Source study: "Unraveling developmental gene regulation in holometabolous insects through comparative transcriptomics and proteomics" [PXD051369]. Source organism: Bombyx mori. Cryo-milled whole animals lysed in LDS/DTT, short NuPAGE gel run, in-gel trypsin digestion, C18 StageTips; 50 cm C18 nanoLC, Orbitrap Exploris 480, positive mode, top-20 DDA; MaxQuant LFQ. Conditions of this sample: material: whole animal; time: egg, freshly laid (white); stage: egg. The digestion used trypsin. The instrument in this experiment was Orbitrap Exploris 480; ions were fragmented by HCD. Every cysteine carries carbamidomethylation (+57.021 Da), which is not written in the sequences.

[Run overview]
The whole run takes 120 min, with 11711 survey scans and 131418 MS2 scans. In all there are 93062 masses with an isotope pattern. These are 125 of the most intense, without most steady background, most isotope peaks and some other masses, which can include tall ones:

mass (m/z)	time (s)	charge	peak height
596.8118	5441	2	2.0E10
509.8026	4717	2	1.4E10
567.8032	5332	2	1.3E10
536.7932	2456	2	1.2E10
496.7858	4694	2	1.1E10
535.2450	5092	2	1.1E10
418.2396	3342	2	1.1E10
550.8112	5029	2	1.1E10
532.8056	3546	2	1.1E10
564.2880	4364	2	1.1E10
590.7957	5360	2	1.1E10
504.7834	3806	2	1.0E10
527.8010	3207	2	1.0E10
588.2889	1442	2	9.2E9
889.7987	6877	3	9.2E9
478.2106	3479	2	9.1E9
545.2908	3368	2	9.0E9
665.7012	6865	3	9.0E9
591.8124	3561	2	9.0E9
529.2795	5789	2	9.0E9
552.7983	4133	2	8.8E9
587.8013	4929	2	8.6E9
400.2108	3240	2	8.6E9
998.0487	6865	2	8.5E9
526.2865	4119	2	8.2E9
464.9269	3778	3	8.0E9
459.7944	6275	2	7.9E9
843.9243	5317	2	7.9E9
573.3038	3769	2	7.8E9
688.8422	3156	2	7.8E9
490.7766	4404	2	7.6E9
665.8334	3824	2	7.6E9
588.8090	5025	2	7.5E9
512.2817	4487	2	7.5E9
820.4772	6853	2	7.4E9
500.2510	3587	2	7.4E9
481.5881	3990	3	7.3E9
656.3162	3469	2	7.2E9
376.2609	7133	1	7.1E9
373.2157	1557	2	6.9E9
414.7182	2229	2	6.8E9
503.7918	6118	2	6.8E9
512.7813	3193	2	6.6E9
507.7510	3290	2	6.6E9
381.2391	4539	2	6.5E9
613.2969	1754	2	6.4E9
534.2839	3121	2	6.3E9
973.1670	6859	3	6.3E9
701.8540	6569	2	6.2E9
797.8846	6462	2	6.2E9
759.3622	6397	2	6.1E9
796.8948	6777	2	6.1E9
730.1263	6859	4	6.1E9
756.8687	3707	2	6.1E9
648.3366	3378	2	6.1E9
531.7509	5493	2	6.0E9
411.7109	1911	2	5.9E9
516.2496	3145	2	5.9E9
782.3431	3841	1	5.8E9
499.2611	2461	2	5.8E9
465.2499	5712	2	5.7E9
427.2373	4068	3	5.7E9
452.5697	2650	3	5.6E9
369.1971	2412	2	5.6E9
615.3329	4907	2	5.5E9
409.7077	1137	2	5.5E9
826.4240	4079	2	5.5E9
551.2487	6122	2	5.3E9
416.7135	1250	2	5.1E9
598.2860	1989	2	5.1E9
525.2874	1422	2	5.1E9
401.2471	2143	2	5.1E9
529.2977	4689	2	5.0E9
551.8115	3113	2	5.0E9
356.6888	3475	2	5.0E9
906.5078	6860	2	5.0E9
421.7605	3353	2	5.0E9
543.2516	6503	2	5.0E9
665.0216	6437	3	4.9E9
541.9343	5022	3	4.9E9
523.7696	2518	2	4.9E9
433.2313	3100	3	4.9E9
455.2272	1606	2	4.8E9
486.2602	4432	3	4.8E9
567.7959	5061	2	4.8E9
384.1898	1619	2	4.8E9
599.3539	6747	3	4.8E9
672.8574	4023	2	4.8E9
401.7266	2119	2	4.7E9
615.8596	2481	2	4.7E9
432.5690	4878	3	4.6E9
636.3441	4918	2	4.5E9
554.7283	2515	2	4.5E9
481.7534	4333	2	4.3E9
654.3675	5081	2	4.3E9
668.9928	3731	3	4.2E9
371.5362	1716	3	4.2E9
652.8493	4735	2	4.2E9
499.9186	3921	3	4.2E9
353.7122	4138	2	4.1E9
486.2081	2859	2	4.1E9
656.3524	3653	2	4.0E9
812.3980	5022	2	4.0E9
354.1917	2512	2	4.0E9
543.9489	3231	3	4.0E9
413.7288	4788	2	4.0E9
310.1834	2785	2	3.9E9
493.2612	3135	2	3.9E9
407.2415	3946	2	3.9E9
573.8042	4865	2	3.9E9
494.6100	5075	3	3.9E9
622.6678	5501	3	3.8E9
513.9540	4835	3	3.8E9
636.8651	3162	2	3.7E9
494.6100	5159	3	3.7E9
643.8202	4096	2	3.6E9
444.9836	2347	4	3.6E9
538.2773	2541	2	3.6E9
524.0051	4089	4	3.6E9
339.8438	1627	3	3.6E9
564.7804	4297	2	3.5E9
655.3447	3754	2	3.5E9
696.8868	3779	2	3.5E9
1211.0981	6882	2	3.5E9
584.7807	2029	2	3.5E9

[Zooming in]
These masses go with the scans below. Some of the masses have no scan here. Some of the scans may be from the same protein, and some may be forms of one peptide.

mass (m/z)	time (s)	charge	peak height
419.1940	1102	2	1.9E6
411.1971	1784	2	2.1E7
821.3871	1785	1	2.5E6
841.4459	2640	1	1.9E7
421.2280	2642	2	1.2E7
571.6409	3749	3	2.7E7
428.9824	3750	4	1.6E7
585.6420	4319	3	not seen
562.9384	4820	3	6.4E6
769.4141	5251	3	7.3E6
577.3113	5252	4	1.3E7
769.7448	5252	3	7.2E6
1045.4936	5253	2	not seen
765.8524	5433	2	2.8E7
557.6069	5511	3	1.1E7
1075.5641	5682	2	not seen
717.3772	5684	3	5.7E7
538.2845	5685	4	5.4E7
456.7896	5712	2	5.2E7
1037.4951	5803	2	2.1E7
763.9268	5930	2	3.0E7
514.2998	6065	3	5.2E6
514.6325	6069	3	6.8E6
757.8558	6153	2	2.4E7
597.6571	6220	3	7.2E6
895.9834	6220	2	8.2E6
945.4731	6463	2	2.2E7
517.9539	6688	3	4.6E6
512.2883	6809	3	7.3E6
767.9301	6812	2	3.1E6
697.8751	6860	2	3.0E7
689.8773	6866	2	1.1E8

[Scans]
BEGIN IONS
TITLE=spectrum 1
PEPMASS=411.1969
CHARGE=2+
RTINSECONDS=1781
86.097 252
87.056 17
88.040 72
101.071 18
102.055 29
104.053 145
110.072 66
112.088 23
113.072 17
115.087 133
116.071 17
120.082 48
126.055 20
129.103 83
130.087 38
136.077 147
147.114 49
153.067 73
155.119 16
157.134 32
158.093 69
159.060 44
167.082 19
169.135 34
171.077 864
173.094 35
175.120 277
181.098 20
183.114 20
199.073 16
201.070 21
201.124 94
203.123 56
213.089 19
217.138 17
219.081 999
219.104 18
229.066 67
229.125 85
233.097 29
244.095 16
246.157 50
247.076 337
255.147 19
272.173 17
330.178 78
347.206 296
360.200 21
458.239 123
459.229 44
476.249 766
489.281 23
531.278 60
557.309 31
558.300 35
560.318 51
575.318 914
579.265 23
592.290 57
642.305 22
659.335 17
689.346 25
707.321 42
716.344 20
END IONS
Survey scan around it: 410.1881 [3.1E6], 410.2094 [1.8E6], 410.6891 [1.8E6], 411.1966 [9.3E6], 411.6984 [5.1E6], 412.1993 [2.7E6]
Proposed sequence: DMVETAR
Reliability: 0.99
Protein: Exuperantia (692812, Q2F6A0)
Peak annotations: 88.040 a(1); 102.055 Imm-E; 104.053 Imm-M; 112.088 Imm-R-17; 158.093 y(1)-17; 173.094 internal TA; 175.120 y(1); 219.081 a(2); 229.066 b(2)-18; 246.157 y(2); 247.076 b(2); 330.178 y(3)-17; 347.206 y(3); 458.239 y(4)-18; 476.249 y(4); 557.309 y(5)-18; 575.318 y(5)

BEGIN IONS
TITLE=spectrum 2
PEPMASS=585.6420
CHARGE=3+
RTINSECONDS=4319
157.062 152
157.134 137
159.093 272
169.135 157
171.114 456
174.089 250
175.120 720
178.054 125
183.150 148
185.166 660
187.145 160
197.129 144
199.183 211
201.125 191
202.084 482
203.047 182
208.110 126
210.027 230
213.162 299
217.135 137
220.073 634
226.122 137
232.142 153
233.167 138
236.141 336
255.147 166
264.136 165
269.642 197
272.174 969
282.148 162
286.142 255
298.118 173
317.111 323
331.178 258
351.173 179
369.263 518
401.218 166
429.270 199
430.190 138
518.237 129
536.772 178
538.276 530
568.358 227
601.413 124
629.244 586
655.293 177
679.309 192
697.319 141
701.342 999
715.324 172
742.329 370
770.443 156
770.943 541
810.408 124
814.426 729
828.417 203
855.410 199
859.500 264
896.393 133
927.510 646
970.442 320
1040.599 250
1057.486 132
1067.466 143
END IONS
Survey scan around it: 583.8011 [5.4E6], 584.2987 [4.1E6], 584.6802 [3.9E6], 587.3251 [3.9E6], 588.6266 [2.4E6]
Proposed sequence: [Acetyl]-EKGDGSVILIYHEPR
Reliability: 0.55
Protein: Exuperantia (692812, Q2F6A0), if the peptide is right
Peak annotations: 175.120 y(1); 255.147 y(2)-17; 269.642 y(4)^2; 272.174 y(2); 282.148 b(2)-18; 317.111 internal GDGS; 351.173 y(5)^2; 401.218 y(3); 538.276 y(4); 697.319 b(7)-18; 701.342 y(5); 715.324 b(7); 810.408 b(8)-18; 814.426 y(6); 828.417 b(8); 927.510 y(7); 1040.599 y(8)

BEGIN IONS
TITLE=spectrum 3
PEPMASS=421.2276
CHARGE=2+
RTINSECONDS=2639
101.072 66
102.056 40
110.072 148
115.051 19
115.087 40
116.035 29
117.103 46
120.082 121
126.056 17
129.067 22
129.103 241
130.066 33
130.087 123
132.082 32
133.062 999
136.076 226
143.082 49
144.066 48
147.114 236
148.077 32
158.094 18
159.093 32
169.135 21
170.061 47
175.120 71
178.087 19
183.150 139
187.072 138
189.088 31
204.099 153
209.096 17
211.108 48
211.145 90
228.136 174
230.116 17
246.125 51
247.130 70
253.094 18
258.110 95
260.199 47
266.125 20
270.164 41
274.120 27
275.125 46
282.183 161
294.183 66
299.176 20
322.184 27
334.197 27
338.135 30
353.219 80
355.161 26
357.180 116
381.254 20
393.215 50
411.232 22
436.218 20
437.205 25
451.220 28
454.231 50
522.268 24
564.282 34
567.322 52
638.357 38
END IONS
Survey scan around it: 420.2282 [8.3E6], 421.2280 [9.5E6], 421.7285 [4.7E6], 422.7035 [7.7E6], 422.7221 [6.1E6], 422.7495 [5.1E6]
Proposed sequence: VQEPIAAN
Reliability: 0.98
Protein: Exuperantia (692812, Q2F6A0)
Peak annotations: 101.072 Imm-Q; 102.056 Imm-E; 115.051 y(1)-18; 116.035 y(1)-17; 133.062 y(1); 187.072 y(2)-17; 204.099 y(2); 211.108 b(2)-17; 228.136 b(2); 258.110 y(3)-17; 282.183 internal PIA; 353.219 internal PIAA; 355.161 internal QEP; 357.180 b(3); 436.218 b(4)-18; 437.205 b(4)-17; 454.231 b(4); 567.322 b(5); 638.357 b(6)

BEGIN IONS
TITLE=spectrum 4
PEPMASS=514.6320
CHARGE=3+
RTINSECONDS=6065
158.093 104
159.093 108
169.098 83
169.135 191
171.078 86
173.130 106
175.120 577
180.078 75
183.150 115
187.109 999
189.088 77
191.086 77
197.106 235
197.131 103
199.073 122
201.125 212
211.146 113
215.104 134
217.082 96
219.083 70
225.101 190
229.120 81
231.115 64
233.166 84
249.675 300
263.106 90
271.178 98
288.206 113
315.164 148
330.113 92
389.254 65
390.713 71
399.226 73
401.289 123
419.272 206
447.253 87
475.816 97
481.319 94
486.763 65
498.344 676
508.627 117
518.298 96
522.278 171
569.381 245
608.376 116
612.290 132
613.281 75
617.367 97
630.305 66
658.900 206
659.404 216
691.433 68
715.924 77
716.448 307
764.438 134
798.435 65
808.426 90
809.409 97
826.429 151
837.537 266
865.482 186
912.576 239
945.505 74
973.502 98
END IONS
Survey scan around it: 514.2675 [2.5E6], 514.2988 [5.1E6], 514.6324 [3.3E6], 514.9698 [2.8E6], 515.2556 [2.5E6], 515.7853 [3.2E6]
Proposed sequence: [Gln->pyro-Glu]-QNTFRPVFAPLLR
Reliability: 0.90
Protein: Exuperantia (692812, Q2F6A0)
Peak annotations: 158.093 y(1)-17; 169.098 internal AP; 169.135 internal PV-28; 175.120 y(1); 183.150 internal PL-28; 197.131 internal PV; 211.146 internal PL; 249.675 y(4)^2; 271.178 y(2)-17; 288.206 y(2); 401.289 y(3); 481.319 y(4)-17; 498.344 y(4); 508.627 p-18^3; 569.381 y(5); 608.376 y(10)^2; 612.290 b(5)-18; 613.281 b(5)-17; 630.305 b(5); 658.900 y(11)^2; 659.404 y(11)^2 isotope; 715.924 y(12)^2; 716.448 y(6); 798.435 a(7); 826.429 b(7); 912.576 y(8); 945.505 a(8); 973.502 b(8)

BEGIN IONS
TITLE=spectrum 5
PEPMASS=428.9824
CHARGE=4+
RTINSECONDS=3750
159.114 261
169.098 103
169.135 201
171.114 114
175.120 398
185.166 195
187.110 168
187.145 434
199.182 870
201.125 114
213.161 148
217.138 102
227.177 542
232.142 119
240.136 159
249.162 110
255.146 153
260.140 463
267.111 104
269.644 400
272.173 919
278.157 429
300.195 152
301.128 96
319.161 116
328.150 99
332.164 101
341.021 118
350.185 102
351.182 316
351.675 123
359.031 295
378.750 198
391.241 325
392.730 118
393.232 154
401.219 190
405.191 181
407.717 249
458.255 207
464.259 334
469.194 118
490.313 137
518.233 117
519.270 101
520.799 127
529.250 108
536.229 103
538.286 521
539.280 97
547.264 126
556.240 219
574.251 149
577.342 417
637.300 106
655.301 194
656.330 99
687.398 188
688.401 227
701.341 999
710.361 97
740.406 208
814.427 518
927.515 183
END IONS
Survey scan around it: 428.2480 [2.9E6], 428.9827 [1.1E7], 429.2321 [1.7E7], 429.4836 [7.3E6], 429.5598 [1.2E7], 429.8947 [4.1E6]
Proposed sequence: EKGDGSVILIYHEPR
Reliability: 0.99
Protein: Exuperantia (692812, Q2F6A0)
Peak annotations: 175.120 y(1); 240.136 b(2)-18; 255.146 y(2)-17; 269.644 y(4)^2; 272.173 y(2); 300.195 internal SVI; 401.219 y(3); 407.717 y(6)^2; 464.259 y(7)^2; 520.799 y(8)^2; 556.240 b(6)-18; 574.251 b(6); 701.341 y(5); 814.427 y(6); 927.515 y(7)

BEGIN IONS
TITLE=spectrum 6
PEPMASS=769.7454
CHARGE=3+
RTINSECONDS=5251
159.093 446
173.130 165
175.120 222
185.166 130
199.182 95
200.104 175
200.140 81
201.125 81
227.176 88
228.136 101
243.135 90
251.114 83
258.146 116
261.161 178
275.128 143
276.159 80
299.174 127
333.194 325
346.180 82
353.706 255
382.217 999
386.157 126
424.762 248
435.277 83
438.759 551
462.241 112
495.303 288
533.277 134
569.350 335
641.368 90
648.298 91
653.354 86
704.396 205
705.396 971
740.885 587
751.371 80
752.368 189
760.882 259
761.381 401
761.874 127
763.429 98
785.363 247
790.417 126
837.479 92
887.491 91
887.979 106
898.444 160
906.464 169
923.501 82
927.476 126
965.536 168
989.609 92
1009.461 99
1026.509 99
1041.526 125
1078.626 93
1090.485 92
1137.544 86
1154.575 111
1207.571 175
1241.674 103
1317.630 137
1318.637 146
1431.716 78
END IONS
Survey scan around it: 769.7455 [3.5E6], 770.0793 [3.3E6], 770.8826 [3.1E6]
Proposed sequence: RLLADHGLLYQQLHDAWEK via the M+1 peak
Reliability: 0.98
Protein: Exuperantia (692812, Q2F6A0)
Peak annotations: 159.093 Imm-W; 258.146 y(2)-18; 276.159 y(2); 353.706 b(6)^2; 382.217 b(7)^2; 438.759 b(8)^2; 462.241 y(3); 495.303 b(9)^2; 533.277 y(4); 569.350 b(5); 648.298 y(5); 763.429 b(7); 785.363 y(6); 887.491 b(15)^2; 898.444 y(7); 989.609 b(9); 1026.509 y(8); 1137.544 y(9)-17; 1154.575 y(9); 1317.630 y(10); 1318.637 y(10) isotope

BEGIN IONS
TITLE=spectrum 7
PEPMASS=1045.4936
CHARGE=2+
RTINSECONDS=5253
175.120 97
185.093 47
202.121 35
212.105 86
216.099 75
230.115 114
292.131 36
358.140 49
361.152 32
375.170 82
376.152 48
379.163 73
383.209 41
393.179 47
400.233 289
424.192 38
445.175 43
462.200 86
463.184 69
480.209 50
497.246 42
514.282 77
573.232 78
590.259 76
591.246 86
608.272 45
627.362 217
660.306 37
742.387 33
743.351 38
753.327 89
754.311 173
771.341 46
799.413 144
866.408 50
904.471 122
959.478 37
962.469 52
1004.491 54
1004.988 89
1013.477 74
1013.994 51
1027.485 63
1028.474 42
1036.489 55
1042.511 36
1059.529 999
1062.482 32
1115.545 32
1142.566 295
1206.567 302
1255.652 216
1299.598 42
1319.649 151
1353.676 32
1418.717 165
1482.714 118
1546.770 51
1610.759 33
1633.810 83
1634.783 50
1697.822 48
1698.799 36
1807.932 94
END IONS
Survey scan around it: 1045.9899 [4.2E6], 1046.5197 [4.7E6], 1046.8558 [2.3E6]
Proposed sequence: QTYSQYIM[Oxidation]PYGDLNPGAR
Reliability: 0.99
Protein: Exuperantia (692812, Q2F6A0)
Peak annotations: 175.120 y(1); 202.121 a(2); 212.105 b(2)-18; 216.099 internal SQ; 230.115 b(2); 292.131 internal QY; 361.152 internal YSQ-18; 375.170 b(3)-18; 376.152 b(3)-17; 379.163 internal YSQ; 383.209 y(4)-17; 393.179 b(3); 400.233 y(4); 424.192 internal YIM[Oxidation]; 462.200 b(4)-18; 463.184 b(4)-17; 480.209 b(4); 497.246 y(5)-17; 514.282 y(5); 590.259 b(5)-18; 591.246 b(5)-17; 608.272 b(5); 627.362 y(6); 660.306 internal PYGDLN; 742.387 y(7); 753.327 b(6)-18; 754.311 b(6)-17; 771.341 b(6); 799.413 y(8); 866.408 b(7)-18; 962.469 y(9); 1036.489 p-18^2; 1042.511 y(10)-17; 1059.529 y(10); 1142.566 y(11)-64; 1206.567 y(11); 1255.652 y(12)-64; 1319.649 y(12); 1418.717 y(13)-64; 1482.714 y(13); 1546.770 y(14)-64; 1610.759 y(14); 1633.810 y(15)-64; 1697.822 y(15)

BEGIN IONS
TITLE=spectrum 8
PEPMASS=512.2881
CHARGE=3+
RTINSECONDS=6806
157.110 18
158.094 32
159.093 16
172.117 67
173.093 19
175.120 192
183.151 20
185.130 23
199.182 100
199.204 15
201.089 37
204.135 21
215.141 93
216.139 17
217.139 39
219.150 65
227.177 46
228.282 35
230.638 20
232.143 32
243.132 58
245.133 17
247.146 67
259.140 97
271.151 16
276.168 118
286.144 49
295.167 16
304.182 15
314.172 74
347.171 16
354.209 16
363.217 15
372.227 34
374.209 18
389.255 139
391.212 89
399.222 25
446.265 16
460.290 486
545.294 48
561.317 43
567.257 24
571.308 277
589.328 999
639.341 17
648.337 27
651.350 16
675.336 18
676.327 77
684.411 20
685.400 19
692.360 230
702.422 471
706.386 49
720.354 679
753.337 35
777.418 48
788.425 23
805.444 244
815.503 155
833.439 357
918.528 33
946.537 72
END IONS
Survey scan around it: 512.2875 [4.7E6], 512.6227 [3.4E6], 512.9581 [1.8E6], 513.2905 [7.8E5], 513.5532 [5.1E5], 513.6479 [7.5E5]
Proposed sequence: RFSPTMLLEALTR
Reliability: 0.99
Protein: Exuperantia (692812, Q2F6A0)
Peak annotations: 157.110 y(1)-18; 158.094 y(1)-17; 173.093 internal EA-28; 175.120 y(1); 185.130 internal AL; 199.182 internal LL-28; 201.089 internal EA; 215.141 internal LT; 217.139 internal ML-28; 227.177 internal LL; 245.133 internal ML; 259.140 y(2)-17; 276.168 y(2); 295.167 y(5)^2; 304.182 b(2); 314.172 internal LEA; 363.217 a(3); 372.227 y(3)-17; 389.255 y(3); 391.212 b(3); 460.290 y(4); 571.308 b(5)-18; 589.328 y(5); 684.411 y(6)-18; 685.400 y(6)-17; 692.360 a(6); 702.422 y(6); 720.354 b(6); 805.444 a(7); 815.503 y(7); 833.439 b(7); 946.537 y(8)

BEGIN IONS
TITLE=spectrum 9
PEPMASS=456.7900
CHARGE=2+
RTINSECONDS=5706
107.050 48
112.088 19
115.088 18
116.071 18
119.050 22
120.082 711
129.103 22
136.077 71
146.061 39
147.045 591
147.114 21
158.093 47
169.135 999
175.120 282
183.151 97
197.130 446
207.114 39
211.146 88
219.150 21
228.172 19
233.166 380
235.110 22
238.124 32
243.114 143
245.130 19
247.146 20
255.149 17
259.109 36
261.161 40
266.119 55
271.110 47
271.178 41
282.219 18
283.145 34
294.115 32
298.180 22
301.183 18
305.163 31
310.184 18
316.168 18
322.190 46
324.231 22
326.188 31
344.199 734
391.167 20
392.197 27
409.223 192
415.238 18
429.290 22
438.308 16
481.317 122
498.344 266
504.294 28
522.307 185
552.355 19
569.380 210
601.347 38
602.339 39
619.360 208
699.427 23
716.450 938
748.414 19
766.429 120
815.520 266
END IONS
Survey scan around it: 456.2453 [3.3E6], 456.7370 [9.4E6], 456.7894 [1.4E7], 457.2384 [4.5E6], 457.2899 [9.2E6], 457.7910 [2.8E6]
Against scan 4, this peptide measures about 629.31 Da lighter. The peaks in common include that scan's y(1), y(4), y(5) and y(6). Moved by the same mass: that scan's b(8) to 344.199 (b(3) here).
Proposed sequence: PVFAPLLR
Reliability: 0.99
Protein: Exuperantia (692812, Q2F6A0)
Peak annotations: 112.088 Imm-R-17; 120.082 Imm-F; 158.093 y(1)-17; 169.135 a(2); 175.120 y(1); 183.151 internal PL-28; 197.130 b(2); 211.146 internal PL; 219.150 internal VF-28; 247.146 internal VF; 271.178 y(2)-17; 316.168 internal FAP; 324.231 internal PLL; 326.188 b(3)-18; 344.199 b(3); 415.238 b(4); 481.317 y(4)-17; 498.344 y(4); 552.355 y(5)-17; 569.380 y(5); 699.427 y(6)-17; 716.450 y(6); 815.520 y(7)

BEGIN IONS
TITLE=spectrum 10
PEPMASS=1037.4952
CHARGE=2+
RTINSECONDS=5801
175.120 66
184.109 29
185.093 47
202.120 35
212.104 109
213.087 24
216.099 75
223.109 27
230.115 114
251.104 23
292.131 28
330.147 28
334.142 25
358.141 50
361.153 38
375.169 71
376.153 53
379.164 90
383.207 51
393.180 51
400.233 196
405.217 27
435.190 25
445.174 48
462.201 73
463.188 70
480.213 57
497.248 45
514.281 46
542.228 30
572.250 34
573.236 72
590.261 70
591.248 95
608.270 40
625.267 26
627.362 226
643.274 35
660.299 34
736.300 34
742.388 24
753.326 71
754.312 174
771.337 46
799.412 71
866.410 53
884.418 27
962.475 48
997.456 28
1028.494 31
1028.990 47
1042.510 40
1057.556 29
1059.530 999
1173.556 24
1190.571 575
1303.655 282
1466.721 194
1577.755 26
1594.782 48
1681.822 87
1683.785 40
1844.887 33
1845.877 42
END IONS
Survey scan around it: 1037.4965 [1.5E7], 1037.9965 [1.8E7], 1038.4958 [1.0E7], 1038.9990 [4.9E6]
Against scan 7, the neutral mass is about 16.00 Da lighter. Recurring here: that scan's y(1), y(4), y(5), y(6), y(7), y(8), y(9) and y(10). Shifted by that mass: scan 7's y(11) to 1190.571, y(12) to 1303.655, y(13) to 1466.721, y(14) to 1594.782, y(15) to 1681.822.
Proposed sequence: QTYSQYIMPYGDLNPGAR
Reliability: 0.99
Protein: Exuperantia (692812, Q2F6A0)
Peak annotations: 175.120 y(1); 202.120 a(2); 212.104 b(2)-18; 213.087 b(2)-17; 216.099 internal SQ; 223.109 internal YS-28; 230.115 b(2); 251.104 internal YS; 292.131 internal QY; 361.153 internal YSQ-18; 375.169 b(3)-18; 376.153 b(3)-17; 379.164 internal YSQ; 383.207 y(4)-17; 393.180 b(3); 400.233 y(4); 405.217 internal QYI; 462.201 b(4)-18; 463.188 b(4)-17; 480.213 b(4); 497.248 y(5)-17; 514.281 y(5); 542.228 internal YSQY; 590.261 b(5)-18; 591.248 b(5)-17; 608.270 b(5); 627.362 y(6); 742.388 y(7); 753.326 b(6)-18; 754.312 b(6)-17; 771.337 b(6); 799.412 y(8); 866.410 b(7)-18; 884.418 b(7); 962.475 y(9); 997.456 b(8)-18; 1028.494 p-18^2; 1028.990 p-17^2; 1042.510 y(10)-17; 1059.530 y(10); 1190.571 y(11); 1303.655 y(12); 1466.721 y(13); 1577.755 y(14)-17; 1594.782 y(14); 1681.822 y(15); 1844.887 y(16); 1845.877 y(16) isotope

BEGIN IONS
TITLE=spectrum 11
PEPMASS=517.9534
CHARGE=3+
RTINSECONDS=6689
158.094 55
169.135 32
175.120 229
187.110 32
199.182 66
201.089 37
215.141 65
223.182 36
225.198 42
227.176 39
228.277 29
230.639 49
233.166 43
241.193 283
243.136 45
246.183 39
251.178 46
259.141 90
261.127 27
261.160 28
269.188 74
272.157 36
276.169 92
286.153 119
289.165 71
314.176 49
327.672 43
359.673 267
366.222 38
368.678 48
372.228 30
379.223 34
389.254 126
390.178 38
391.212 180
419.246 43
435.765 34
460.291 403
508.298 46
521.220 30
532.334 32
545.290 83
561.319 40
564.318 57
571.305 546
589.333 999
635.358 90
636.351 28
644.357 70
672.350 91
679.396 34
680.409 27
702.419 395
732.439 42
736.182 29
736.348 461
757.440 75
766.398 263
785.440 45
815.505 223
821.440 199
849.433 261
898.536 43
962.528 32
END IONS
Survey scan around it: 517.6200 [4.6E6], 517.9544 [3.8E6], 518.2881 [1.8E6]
Proposed sequence: RFSPTM[Oxidation]LLEALTR via the M+1 peak
Reliability: 0.98
Protein: Exuperantia (692812, Q2F6A0)
Peak annotations: 158.094 y(1)-17; 175.120 y(1); 199.182 internal LL-28; 201.089 internal EA; 215.141 internal LT; 227.176 internal LL; 243.136 internal LE; 259.141 y(2)-17; 261.127 internal M[Oxidation]L; 276.169 y(2); 286.153 b(5)-18^2; 314.176 internal LEA; 359.673 b(6)-18^2; 368.678 b(6)^2; 372.228 y(3)-17; 389.254 y(3); 391.212 b(3); 460.291 y(4); 571.305 b(5)-18; 589.333 y(5); 672.350 b(6)-64; 702.419 y(6); 736.348 b(6); 785.440 b(7)-64; 815.505 y(7); 821.440 a(7); 849.433 b(7); 898.536 y(8)-64; 962.528 b(8)

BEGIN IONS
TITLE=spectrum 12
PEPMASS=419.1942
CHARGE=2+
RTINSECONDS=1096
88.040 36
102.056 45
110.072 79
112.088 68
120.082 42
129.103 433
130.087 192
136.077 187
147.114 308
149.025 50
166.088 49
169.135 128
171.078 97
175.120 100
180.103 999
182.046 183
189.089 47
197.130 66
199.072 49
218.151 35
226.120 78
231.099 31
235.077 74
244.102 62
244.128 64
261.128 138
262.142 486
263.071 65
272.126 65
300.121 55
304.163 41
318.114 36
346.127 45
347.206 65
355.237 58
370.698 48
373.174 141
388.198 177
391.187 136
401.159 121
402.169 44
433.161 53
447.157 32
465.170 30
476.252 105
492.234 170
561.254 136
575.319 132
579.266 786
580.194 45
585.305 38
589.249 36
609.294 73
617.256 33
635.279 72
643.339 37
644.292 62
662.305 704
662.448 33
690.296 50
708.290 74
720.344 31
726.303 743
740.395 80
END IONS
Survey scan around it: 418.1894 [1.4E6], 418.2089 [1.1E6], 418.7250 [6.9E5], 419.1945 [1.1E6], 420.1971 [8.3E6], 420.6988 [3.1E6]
Against scan 1, this peptide measures about 15.99 Da heavier. Shared peaks include that scan's y(1), y(3), y(4) and y(5). Shifted by that mass: that scan's b(2) to 263.071.
Proposed sequence: DM[Oxidation]VETAR
Reliability: 0.90
Protein: Exuperantia (692812, Q2F6A0)
Peak annotations: 88.040 a(1); 102.056 Imm-E; 112.088 Imm-R-17; 175.120 y(1); 199.072 b(2)-64; 235.077 a(2); 263.071 b(2); 347.206 y(3); 476.252 y(4); 575.319 y(5)

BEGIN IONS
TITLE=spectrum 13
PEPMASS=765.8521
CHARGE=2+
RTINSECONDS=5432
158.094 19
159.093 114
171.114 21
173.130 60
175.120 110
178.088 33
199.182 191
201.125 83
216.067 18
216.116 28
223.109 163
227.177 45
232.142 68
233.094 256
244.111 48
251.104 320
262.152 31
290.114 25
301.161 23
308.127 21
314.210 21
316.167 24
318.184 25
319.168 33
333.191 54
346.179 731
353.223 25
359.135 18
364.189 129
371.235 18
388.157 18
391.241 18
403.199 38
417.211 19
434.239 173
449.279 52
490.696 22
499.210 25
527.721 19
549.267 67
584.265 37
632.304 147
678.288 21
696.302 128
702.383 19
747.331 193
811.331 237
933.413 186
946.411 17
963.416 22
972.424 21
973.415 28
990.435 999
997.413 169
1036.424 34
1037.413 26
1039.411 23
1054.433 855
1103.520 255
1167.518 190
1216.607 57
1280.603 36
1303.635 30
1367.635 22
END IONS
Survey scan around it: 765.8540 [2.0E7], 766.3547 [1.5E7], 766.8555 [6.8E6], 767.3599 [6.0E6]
Proposed sequence: YSLIGWDM[Oxidation]DTTGR
Reliability: 0.99
Protein: Exuperantia (692812, Q2F6A0)
Peak annotations: 158.094 y(1)-17; 159.093 Imm-W; 171.114 internal IG; 173.130 internal SL-28; 175.120 y(1); 199.182 internal LI-28; 201.125 internal SL; 216.116 internal GW-28; 223.109 a(2); 227.177 internal LI; 232.142 y(2); 233.094 b(2)-18; 244.111 internal GW; 251.104 b(2); 314.210 internal SLI; 316.167 y(3)-17; 333.191 y(3); 346.179 b(3)-18; 359.135 internal GWD; 364.189 b(3); 371.235 internal SLIG; 417.211 y(4)-17; 434.239 y(4); 490.696 y(8)-17^2; 499.210 y(8)^2; 527.721 y(9)^2; 549.267 y(5); 584.265 y(10)^2; 632.304 y(6)-64; 678.288 y(6)-18; 696.302 y(6); 747.331 y(7)-64; 811.331 y(7); 933.413 y(8)-64; 990.435 y(9)-64; 997.413 y(8); 1036.424 y(9)-18; 1037.413 y(9)-17; 1054.433 y(9); 1103.520 y(10)-64; 1167.518 y(10); 1216.607 y(11)-64; 1280.603 y(11); 1303.635 y(12)-64; 1367.635 y(12)

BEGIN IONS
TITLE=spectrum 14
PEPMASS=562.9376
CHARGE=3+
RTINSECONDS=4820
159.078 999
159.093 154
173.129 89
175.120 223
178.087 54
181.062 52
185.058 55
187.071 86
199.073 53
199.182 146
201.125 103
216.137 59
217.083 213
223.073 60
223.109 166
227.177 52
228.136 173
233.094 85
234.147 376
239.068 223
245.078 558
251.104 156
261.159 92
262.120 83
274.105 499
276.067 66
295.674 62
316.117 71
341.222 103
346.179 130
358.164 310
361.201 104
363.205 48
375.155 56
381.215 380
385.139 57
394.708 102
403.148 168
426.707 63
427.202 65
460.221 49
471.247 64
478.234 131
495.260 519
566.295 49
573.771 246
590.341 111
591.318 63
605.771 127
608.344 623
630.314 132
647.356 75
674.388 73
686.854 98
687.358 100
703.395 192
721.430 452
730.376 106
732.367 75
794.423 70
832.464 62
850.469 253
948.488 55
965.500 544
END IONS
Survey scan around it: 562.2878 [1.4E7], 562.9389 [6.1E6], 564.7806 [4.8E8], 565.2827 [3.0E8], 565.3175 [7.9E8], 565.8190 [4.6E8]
Compared with scan 13, this peptide measures about 156.10 Da heavier. Shared peaks include that scan's b(2) and y(1). Moved by the same mass, divided by the ion's charge: that scan's y(4) to 590.341 (y(5) here), y(9)^2 to 605.771 (y(10)^2 here).
Proposed sequence: YSLIGWDM[Oxidation]DTTGRR
Reliability: 0.90
Protein: Exuperantia (692812, Q2F6A0)
Peak annotations: 159.093 Imm-W; 175.120 y(1); 223.109 a(2); 233.094 b(2)-18; 251.104 b(2); 295.674 y(5)^2; 346.179 b(3)-18; 394.708 y(7)-64^2; 426.707 y(7)^2; 573.771 y(10)-64^2; 590.341 y(5); 605.771 y(10)^2; 687.358 y(6)-18
Probably co-isolated: SADELLNFSK [z=2] - 159.078 b(2); 234.147 y(2); 274.105 b(3); 381.215 y(3); 403.148 b(4); 495.260 y(4); 608.344 y(5); 721.430 y(6); 850.469 y(7); 965.500 y(8)

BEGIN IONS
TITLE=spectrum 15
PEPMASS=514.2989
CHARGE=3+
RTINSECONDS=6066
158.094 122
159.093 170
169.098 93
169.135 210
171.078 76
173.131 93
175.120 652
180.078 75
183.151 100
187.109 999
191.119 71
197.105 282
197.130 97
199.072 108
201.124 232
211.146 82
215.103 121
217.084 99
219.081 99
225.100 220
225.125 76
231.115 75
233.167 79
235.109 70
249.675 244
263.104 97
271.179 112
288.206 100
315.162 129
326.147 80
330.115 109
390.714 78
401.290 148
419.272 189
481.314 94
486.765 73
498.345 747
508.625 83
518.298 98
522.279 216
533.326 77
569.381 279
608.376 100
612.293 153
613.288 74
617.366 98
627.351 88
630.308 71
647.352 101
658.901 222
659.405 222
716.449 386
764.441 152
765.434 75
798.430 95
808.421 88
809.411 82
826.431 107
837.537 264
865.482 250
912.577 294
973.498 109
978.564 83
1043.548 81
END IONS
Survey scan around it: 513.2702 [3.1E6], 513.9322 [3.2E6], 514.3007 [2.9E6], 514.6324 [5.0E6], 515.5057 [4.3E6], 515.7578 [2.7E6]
Proposed sequence: QNT[Dehydrated]FRPVFAPLLR
Reliability: 0.35
Protein: Exuperantia (692812, Q2F6A0), if the peptide is right
Peak annotations: 158.094 y(1)-17; 169.098 internal AP; 169.135 internal PV-28; 175.120 y(1); 183.151 internal PL-28; 197.130 internal PV; 211.146 internal PL; 225.100 b(2)-18; 231.115 internal T[Dehydrated]F; 249.675 y(4)^2; 271.179 y(2)-17; 288.206 y(2); 315.162 b(5)^2; 326.147 b(3); 401.290 y(3); 481.314 y(4)-17; 486.765 b(8)^2; 498.345 y(4); 508.625 p-17^3; 522.279 b(9)^2; 569.381 y(5); 608.376 y(10)^2; 612.293 b(5)-17; 627.351 b(11)^2; 716.449 y(6); 808.421 b(7)-17; 912.577 y(8); 1043.548 b(9)

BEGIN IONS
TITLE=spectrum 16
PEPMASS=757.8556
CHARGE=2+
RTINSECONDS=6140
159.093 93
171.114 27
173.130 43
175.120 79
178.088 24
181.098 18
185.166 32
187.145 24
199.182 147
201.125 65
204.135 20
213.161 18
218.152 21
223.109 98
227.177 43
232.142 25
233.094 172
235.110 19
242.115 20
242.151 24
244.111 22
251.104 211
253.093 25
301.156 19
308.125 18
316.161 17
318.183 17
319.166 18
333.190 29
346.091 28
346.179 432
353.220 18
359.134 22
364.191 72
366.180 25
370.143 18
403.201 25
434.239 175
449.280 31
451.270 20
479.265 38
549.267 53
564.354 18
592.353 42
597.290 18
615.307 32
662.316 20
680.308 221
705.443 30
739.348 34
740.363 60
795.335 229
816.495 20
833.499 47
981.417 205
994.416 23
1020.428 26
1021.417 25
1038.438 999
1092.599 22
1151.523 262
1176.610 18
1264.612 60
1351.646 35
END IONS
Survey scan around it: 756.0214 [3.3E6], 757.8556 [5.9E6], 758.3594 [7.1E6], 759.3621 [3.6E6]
Relative to scan 13, this peptide measures about 15.99 Da lighter. Shared peaks include scan 13's b(2), b(3), y(1), y(2), y(3), y(4) and y(5). Shifted by that mass: scan 13's y(6) to 680.308, y(7) to 795.335, y(8) to 981.417, y(9) to 1038.438, y(10) to 1151.523.
Proposed sequence: YSLIGWDMDTTGR
Reliability: 0.99
Protein: Exuperantia (692812, Q2F6A0)
Peak annotations: 159.093 Imm-W; 171.114 internal IG; 173.130 internal SL-28; 175.120 y(1); 201.125 internal SL; 223.109 a(2); 232.142 y(2); 233.094 b(2)-18; 244.111 internal GW; 251.104 b(2); 316.161 y(3)-17; 333.190 y(3); 346.179 b(3)-18; 364.191 b(3); 434.239 y(4); 549.267 y(5); 680.308 y(6); 795.335 y(7); 981.417 y(8); 1020.428 y(9)-18; 1021.417 y(9)-17; 1038.438 y(9); 1151.523 y(10); 1264.612 y(11); 1351.646 y(12)
Probably co-isolated: LLDHILQPTM[Oxidation]FEDIKEIAK [z=3] - 218.152 y(2); 227.177 b(2); 479.265 b(4); 592.353 b(5); 833.499 b(7); 1092.599 y(9)

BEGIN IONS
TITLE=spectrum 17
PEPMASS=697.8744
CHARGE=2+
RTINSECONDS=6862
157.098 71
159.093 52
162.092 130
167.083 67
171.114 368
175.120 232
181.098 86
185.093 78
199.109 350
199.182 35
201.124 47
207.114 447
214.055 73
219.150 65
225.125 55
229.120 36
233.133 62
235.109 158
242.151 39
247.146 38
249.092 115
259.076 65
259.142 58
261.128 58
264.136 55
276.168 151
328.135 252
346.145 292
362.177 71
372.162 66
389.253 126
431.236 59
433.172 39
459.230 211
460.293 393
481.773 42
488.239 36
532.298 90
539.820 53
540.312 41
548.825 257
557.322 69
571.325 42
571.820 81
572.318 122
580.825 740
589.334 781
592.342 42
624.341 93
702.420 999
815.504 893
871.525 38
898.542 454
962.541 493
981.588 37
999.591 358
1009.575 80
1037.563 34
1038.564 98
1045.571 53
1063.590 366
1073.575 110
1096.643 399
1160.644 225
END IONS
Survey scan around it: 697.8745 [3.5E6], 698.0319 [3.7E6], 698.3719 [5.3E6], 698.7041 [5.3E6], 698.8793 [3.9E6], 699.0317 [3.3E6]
Compared with scan 8, this peptide measures about 140.11 Da lighter. Shared peaks include that scan's y(1), y(2), y(3), y(4), y(5), y(6) and y(7).
Proposed sequence: FSPTM[Oxidation]LLEALTR
Reliability: 0.99
Protein: Exuperantia (692812, Q2F6A0)
Peak annotations: 157.098 internal SP-28; 167.083 internal SP-18; 171.114 internal PT-28; 175.120 y(1); 181.098 internal PT-18; 185.093 internal SP; 199.109 internal PT; 207.114 a(2); 233.133 internal M[Oxidation]L-28; 235.109 b(2); 249.092 internal TM[Oxidation]; 259.142 y(2)-17; 261.128 internal M[Oxidation]L; 276.168 y(2); 328.135 internal PTM[Oxidation]-18; 346.145 internal PTM[Oxidation]; 362.177 internal TM[Oxidation]L; 389.253 y(3); 459.230 internal PTM[Oxidation]L; 460.293 y(4); 481.773 y(8)^2; 532.298 y(9)^2; 548.825 y(10)-64^2; 571.325 y(5)-18; 571.820 y(10)-18^2; 572.318 internal PTM[Oxidation]LL; 580.825 y(10)^2; 589.334 y(5); 592.342 y(11)-64^2; 624.341 y(11)^2; 702.420 y(6); 815.504 y(7); 898.542 y(8)-64; 962.541 y(8); 999.591 y(9)-64; 1045.571 y(9)-18; 1063.590 y(9); 1096.643 y(10)-64; 1160.644 y(10)

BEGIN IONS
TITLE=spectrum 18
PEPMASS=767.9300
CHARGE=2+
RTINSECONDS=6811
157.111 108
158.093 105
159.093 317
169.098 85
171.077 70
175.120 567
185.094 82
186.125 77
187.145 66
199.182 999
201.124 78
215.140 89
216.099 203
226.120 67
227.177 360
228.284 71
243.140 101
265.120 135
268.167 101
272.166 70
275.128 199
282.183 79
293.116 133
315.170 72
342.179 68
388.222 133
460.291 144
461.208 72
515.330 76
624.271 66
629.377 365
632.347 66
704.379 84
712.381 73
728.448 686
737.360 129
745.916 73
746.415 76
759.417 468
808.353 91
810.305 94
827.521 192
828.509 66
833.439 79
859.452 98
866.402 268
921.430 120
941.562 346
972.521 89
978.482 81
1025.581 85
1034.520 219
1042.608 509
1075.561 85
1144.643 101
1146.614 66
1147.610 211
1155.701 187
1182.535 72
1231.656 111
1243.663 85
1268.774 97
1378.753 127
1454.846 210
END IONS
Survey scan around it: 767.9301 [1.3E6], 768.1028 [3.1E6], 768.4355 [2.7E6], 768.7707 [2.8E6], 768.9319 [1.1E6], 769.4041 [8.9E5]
The same neutral mass as scan 8, in a different charge state and at about the same time. Shared peaks include scan 8's b(7), y(1) and y(4).
Proposed sequence: RFSPTMLLEALTR
Reliability: 0.99
Protein: Exuperantia (692812, Q2F6A0)
Peak annotations: 157.111 y(1)-18; 158.093 y(1)-17; 175.120 y(1); 460.291 y(4); 759.417 p-17^2; 833.439 b(7); 1075.561 b(9); 1144.643 y(10); 1146.614 b(10); 1231.656 y(11); 1378.753 y(12)
Probably co-isolated: LIYTDNKGELITNVVNNLIR [z=3] - 227.177 b(2); 515.330 y(4); 629.377 y(5); 728.448 y(6); 827.521 y(7); 941.562 y(8); 1034.520 b(9); 1042.608 y(9); 1147.610 b(10); 1268.774 y(11); 1454.846 y(13)

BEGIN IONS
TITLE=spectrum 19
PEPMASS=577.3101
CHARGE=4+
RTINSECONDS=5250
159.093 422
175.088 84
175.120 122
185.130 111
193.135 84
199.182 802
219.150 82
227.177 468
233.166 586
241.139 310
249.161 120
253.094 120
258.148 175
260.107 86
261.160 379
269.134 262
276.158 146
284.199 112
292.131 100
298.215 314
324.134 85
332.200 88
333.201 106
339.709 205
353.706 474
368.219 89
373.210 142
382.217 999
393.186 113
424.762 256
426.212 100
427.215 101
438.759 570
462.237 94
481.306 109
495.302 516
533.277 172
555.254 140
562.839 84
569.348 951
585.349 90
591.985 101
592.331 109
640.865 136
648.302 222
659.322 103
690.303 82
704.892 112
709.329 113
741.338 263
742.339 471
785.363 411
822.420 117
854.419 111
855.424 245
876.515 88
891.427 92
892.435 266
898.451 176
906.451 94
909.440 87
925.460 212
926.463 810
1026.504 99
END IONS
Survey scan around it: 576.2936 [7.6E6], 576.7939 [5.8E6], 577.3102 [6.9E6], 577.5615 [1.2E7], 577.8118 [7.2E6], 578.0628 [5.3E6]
Proposed sequence: RLLADHGLLYQQLHDAWEK
Reliability: 0.99
Protein: Exuperantia (692812, Q2F6A0)
Peak annotations: 159.093 Imm-W; 185.130 internal LA; 199.182 internal LL-28; 219.150 b(4)-17^2; 227.177 internal LL; 253.094 internal DH; 258.148 y(2)-18; 276.158 y(2); 284.199 internal GLL; 292.131 internal YQ; 298.215 internal LLA; 324.134 internal ADH; 353.706 b(6)^2; 373.210 b(7)-18^2; 382.217 b(7)^2; 393.186 y(6)^2; 438.759 b(8)^2; 462.237 y(3); 495.302 b(9)^2; 533.277 y(4); 569.348 b(5); 591.985 b(15)^3; 640.865 b(11)^2; 648.302 y(5); 659.322 y(10)^2; 704.892 b(12)^2; 785.363 y(6); 876.515 b(8); 898.451 y(7); 1026.504 y(8)

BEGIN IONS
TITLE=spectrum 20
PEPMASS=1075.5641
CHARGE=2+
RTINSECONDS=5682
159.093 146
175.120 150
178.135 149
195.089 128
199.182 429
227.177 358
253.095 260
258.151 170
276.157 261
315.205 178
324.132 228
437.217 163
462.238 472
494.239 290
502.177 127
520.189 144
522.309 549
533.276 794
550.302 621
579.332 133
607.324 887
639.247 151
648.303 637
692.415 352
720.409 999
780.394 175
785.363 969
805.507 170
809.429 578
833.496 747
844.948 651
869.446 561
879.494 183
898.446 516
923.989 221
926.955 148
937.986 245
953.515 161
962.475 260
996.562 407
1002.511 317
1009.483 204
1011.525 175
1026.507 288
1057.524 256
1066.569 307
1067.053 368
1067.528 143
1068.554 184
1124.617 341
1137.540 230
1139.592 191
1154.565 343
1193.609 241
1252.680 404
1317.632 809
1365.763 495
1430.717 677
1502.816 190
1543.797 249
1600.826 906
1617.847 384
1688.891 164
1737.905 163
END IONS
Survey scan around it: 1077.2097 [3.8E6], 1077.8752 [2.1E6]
Relative to scan 19, the neutral mass is about 156.10 Da lighter. Shared peaks include that scan's y(2), y(3), y(4), y(5), y(6), y(7) and y(8). Moved by the same mass: that scan's b(8) to 720.409 (b(7) here).
Proposed sequence: LLADHGLLYQQLHDAWEK
Reliability: 0.99
Protein: Exuperantia (692812, Q2F6A0)
Peak annotations: 159.093 Imm-W; 195.089 internal HG; 199.182 a(2); 227.177 b(2); 253.095 internal DH; 276.157 y(2); 324.132 internal ADH; 437.217 internal LADH; 462.238 y(3); 494.239 internal QLHD; 522.309 a(5); 533.276 y(4); 550.302 b(5); 579.332 a(6); 607.324 b(6); 648.303 y(5); 692.415 a(7); 720.409 b(7); 785.363 y(6); 809.429 b(14)^2; 833.496 b(8); 844.948 b(15)^2; 869.446 y(14)^2; 898.446 y(7); 926.955 y(15)^2; 937.986 b(16)^2; 962.475 y(16)^2; 996.562 b(9); 1002.511 b(17)^2; 1009.483 y(8)-17; 1026.507 y(8); 1067.053 p-17^2; 1124.617 b(10); 1137.540 y(9)-17; 1154.565 y(9); 1252.680 b(11); 1317.632 y(10); 1365.763 b(12); 1430.717 y(11); 1502.816 b(13); 1543.797 y(12); 1600.826 y(13); 1617.847 b(14); 1688.891 b(15)

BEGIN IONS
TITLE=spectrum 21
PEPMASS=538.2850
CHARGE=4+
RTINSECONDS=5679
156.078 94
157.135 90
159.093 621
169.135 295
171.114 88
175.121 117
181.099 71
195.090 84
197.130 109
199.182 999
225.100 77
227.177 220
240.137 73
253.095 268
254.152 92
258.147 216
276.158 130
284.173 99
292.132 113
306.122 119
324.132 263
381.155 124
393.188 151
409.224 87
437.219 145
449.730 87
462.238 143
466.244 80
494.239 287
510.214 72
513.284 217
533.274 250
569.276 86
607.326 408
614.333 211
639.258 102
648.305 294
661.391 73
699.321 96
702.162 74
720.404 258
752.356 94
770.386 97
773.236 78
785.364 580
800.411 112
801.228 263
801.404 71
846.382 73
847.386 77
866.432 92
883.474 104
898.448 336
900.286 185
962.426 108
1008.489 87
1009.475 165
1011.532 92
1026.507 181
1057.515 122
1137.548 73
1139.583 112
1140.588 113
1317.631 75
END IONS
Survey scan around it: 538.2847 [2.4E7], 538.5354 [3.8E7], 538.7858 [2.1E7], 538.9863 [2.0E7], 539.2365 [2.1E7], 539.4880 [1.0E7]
The same neutral mass as scan 20, at another charge and at about the same time. Shared peaks include that scan's y(2), y(3), y(4), y(5), y(6), y(7), y(8) and y(10).
Proposed sequence: LLADHGLLYQQLHDAWEK
Reliability: 0.99
Protein: Exuperantia (692812, Q2F6A0)
Peak annotations: 159.093 Imm-W; 171.114 internal GL; 195.090 internal HG; 199.182 a(2); 225.100 internal DH-28; 227.177 b(2); 253.095 internal DH; 258.147 y(2)-18; 276.158 y(2); 292.132 internal YQ; 324.132 internal ADH; 381.155 internal ADHG; 393.188 y(6)^2; 437.219 internal LADH; 449.730 y(7)^2; 462.238 y(3); 494.239 internal QLHD; 510.214 internal HDAW; 533.274 y(4); 569.276 y(9)-17^2; 607.326 b(6); 648.305 y(5); 720.404 b(7); 785.364 y(6); 898.448 y(7); 1008.489 y(8)-18; 1009.475 y(8)-17; 1026.507 y(8); 1137.548 y(9)-17; 1317.631 y(10)

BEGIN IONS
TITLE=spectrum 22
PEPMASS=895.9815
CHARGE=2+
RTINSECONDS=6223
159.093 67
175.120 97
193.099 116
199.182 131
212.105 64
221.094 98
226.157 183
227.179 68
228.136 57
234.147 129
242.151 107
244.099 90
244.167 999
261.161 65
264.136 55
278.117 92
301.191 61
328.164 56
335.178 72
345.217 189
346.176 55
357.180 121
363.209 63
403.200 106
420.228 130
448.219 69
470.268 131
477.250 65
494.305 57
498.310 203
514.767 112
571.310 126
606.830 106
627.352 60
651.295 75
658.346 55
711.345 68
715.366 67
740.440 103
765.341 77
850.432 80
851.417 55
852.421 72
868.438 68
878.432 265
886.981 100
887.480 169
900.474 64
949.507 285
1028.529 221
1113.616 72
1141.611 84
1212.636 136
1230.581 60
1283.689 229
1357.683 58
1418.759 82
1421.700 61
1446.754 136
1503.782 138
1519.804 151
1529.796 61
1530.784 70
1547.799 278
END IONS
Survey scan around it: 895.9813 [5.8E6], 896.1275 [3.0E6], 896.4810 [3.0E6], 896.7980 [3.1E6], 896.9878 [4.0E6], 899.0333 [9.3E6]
Proposed sequence: RLIDEICQIAAYTPK
Reliability: 0.99
Protein: Exuperantia (692812, Q2F6A0)
Peak annotations: 199.182 internal LI-28; 226.157 y(2)-18; 227.179 internal LI; 242.151 internal QI; 244.167 y(2); 345.217 y(3); 498.310 b(4); 514.767 b(8)^2; 571.310 b(9)^2; 606.830 b(10)^2; 627.352 b(5); 715.366 b(12)-17^2; 740.440 b(6); 886.981 p-18^2; 887.480 p-17^2; 900.474 b(7); 1028.529 b(8); 1113.616 a(9); 1141.611 b(9); 1212.636 b(10); 1283.689 b(11); 1418.759 a(12); 1446.754 b(12); 1503.782 y(13)-18; 1519.804 a(13); 1529.796 b(13)-18; 1530.784 b(13)-17; 1547.799 b(13)

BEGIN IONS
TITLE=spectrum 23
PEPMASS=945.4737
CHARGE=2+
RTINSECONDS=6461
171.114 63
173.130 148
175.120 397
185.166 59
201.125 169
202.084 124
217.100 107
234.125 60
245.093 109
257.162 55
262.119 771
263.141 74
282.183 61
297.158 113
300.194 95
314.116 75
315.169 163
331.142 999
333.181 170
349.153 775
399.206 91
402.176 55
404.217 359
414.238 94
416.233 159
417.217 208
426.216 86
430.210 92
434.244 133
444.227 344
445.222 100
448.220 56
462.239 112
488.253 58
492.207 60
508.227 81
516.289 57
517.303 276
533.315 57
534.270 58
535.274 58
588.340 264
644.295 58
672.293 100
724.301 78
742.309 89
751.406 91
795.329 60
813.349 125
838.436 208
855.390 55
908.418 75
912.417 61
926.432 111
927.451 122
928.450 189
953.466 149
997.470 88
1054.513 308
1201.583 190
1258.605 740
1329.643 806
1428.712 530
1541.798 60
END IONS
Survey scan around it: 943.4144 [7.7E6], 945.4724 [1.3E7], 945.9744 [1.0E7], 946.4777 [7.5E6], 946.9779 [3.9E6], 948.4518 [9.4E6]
Proposed sequence: FNSIVAGFTDSYALAADK
Reliability: 0.99
Protein: Exuperantia (692812, Q2F6A0)
Peak annotations: 171.114 internal VA; 173.130 internal SI-28; 201.125 internal SI; 202.084 internal NS; 234.125 a(2); 245.093 b(2)-17; 262.119 b(2); 282.183 internal SIV-18; 300.194 internal SIV; 315.169 y(3)-18; 331.142 b(3)-18; 333.181 y(3); 349.153 b(3); 404.217 y(4); 414.238 internal NSIV; 434.244 a(4); 444.227 b(4)-18; 462.239 b(4); 517.303 y(5); 588.340 y(6); 751.406 y(7); 838.436 y(8); 953.466 y(9); 1054.513 y(10); 1201.583 y(11); 1258.605 y(12); 1329.643 y(13); 1428.712 y(14); 1541.798 y(15)

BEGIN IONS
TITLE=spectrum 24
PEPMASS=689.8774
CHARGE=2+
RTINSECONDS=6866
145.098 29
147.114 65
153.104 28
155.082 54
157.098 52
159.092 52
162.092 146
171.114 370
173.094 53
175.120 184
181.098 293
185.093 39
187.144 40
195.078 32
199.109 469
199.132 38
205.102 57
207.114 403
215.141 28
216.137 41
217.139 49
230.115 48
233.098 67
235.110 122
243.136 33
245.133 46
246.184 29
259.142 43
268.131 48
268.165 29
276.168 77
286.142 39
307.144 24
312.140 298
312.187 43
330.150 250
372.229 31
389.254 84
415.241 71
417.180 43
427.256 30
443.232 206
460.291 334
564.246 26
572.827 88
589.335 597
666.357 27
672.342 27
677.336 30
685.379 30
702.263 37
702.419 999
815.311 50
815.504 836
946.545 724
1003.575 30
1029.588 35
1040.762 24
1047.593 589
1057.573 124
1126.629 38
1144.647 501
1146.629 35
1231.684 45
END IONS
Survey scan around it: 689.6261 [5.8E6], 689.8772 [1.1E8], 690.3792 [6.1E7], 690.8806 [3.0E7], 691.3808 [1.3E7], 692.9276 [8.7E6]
Relative to scan 17, the neutral mass is about 15.99 Da lighter. Shared peaks include that scan's b(2), y(1), y(2), y(3), y(4), y(5), y(6) and y(7). Shifted by that mass, divided by the ion's charge: that scan's y(8) to 946.545, y(9) to 1047.593, y(10) to 1144.647, y(10)^2 to 572.827.
Proposed sequence: FSPTMLLEALTR
Reliability: 0.99
Protein: Exuperantia (692812, Q2F6A0)
Peak annotations: 157.098 internal SP-28; 171.114 internal PT-28; 175.120 y(1); 181.098 internal PT-18; 185.093 internal SP; 187.144 internal LT-28; 199.109 internal PT; 205.102 internal TM-28; 207.114 a(2); 215.141 internal LT; 217.139 internal ML-28; 233.098 internal TM; 235.110 b(2); 243.136 internal LE; 245.133 internal ML; 259.142 y(2)-17; 268.131 internal SPT-18; 276.168 y(2); 286.142 internal SPT; 312.140 internal PTM-18; 330.150 internal PTM; 372.229 y(3)-17; 389.254 y(3); 417.180 internal SPTM; 427.256 internal LLEA; 443.232 internal PTML; 460.291 y(4); 572.827 y(10)^2; 589.335 y(5); 677.336 b(6); 702.419 y(6); 815.504 y(7); 946.545 y(8); 1029.588 y(9)-18; 1047.593 y(9); 1126.629 y(10)-18; 1144.647 y(10); 1231.684 y(11)

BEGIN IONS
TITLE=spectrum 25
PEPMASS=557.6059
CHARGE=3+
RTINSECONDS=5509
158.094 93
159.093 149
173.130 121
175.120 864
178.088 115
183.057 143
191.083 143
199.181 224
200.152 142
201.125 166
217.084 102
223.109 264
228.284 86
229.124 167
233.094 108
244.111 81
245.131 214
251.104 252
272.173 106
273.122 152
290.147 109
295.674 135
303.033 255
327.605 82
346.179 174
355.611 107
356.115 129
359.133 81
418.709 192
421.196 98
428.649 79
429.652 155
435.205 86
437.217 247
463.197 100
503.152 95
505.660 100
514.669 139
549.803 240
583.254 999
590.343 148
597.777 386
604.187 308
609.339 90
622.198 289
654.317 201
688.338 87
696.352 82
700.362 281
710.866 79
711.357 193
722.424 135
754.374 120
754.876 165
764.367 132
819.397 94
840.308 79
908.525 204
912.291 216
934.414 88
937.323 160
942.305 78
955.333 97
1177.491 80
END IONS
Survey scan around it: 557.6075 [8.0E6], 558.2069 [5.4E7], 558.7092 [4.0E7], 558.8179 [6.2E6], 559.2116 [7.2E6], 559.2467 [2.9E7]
Relative to scan 14, this peptide measures about 16.00 Da lighter. Shared peaks include scan 14's b(2), y(1), y(5) and y(5)^2. Moved by the same mass, divided by the ion's charge: that scan's y(7)^2 to 418.709, y(10)^2 to 597.777.
Proposed sequence: YSLIGWDMDTTGRR
Reliability: 0.99
Protein: Exuperantia (692812, Q2F6A0)
Peak annotations: 158.094 y(1)-17; 159.093 Imm-W; 175.120 y(1); 223.109 a(2); 233.094 b(2)-18; 251.104 b(2); 295.674 y(5)^2; 346.179 b(3)-18; 418.709 y(7)^2; 590.343 y(5); 597.777 y(10)^2; 654.317 y(11)^2; 688.338 y(6)-17; 710.866 y(12)^2; 754.374 y(13)^2; 754.876 y(13)^2 isotope; 819.397 y(7)-17; 934.414 y(8)-17

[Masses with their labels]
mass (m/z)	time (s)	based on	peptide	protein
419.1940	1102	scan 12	DM[Oxidation]VETAR	Exuperantia (Q2F6A0)
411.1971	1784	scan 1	DMVETAR	Exuperantia (Q2F6A0)
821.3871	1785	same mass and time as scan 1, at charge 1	DMVETAR	Exuperantia (Q2F6A0)
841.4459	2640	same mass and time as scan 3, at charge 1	VQEPIAAN	Exuperantia (Q2F6A0)
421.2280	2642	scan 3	VQEPIAAN	Exuperantia (Q2F6A0)
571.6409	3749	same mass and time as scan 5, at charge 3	EKGDGSVILIYHEPR	Exuperantia (Q2F6A0)
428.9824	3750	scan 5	EKGDGSVILIYHEPR	Exuperantia (Q2F6A0)
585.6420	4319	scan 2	[Acetyl]-EKGDGSVILIYHEPR (uncertain)	Exuperantia (Q2F6A0), if the peptide is right
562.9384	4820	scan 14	YSLIGWDM[Oxidation]DTTGRR	Exuperantia (Q2F6A0)
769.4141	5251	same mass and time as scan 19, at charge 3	RLLADHGLLYQQLHDAWEK	Exuperantia (Q2F6A0)
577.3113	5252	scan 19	RLLADHGLLYQQLHDAWEK	Exuperantia (Q2F6A0)
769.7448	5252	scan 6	RLLADHGLLYQQLHDAWEK via the M+1 peak	Exuperantia (Q2F6A0)
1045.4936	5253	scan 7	QTYSQYIM[Oxidation]PYGDLNPGAR	Exuperantia (Q2F6A0)
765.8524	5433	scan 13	YSLIGWDM[Oxidation]DTTGR	Exuperantia (Q2F6A0)
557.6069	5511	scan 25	YSLIGWDMDTTGRR	Exuperantia (Q2F6A0)
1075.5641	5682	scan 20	LLADHGLLYQQLHDAWEK	Exuperantia (Q2F6A0)
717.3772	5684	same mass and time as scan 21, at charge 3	LLADHGLLYQQLHDAWEK	Exuperantia (Q2F6A0)
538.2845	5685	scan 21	LLADHGLLYQQLHDAWEK	Exuperantia (Q2F6A0)
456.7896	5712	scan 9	PVFAPLLR	Exuperantia (Q2F6A0)
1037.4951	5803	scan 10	QTYSQYIMPYGDLNPGAR	Exuperantia (Q2F6A0)
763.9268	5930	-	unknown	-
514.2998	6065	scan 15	QNT[Dehydrated]FRPVFAPLLR (only a guess)	Exuperantia (Q2F6A0), if the peptide is right
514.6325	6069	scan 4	[Gln->pyro-Glu]-QNTFRPVFAPLLR	Exuperantia (Q2F6A0)
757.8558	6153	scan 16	YSLIGWDMDTTGR	Exuperantia (Q2F6A0)
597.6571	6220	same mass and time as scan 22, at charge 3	RLIDEICQIAAYTPK	Exuperantia (Q2F6A0)
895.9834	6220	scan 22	RLIDEICQIAAYTPK	Exuperantia (Q2F6A0)
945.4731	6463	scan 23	FNSIVAGFTDSYALAADK	Exuperantia (Q2F6A0)
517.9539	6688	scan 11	RFSPTM[Oxidation]LLEALTR via the M+1 peak	Exuperantia (Q2F6A0)
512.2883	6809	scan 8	RFSPTMLLEALTR	Exuperantia (Q2F6A0)
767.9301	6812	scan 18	RFSPTMLLEALTR	Exuperantia (Q2F6A0)
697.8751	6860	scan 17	FSPTM[Oxidation]LLEALTR	Exuperantia (Q2F6A0)
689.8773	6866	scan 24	FSPTMLLEALTR	Exuperantia (Q2F6A0)

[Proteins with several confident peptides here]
- Scans 1, 3, 4, 5, 6, 7, 8, 9, 10, 11, 12, 13, 14, 16, 17, 18, 19, 20, 21, 22, 23, 24 and 25: 14 peptides of Exuperantia (692812, Q2F6A0). These scans cover residues 36-81, 125-152, 159-176, 238-244, 267-279, 293-311 and 406-413 of its 413 residues. Scans 2 and 15 may belong here too.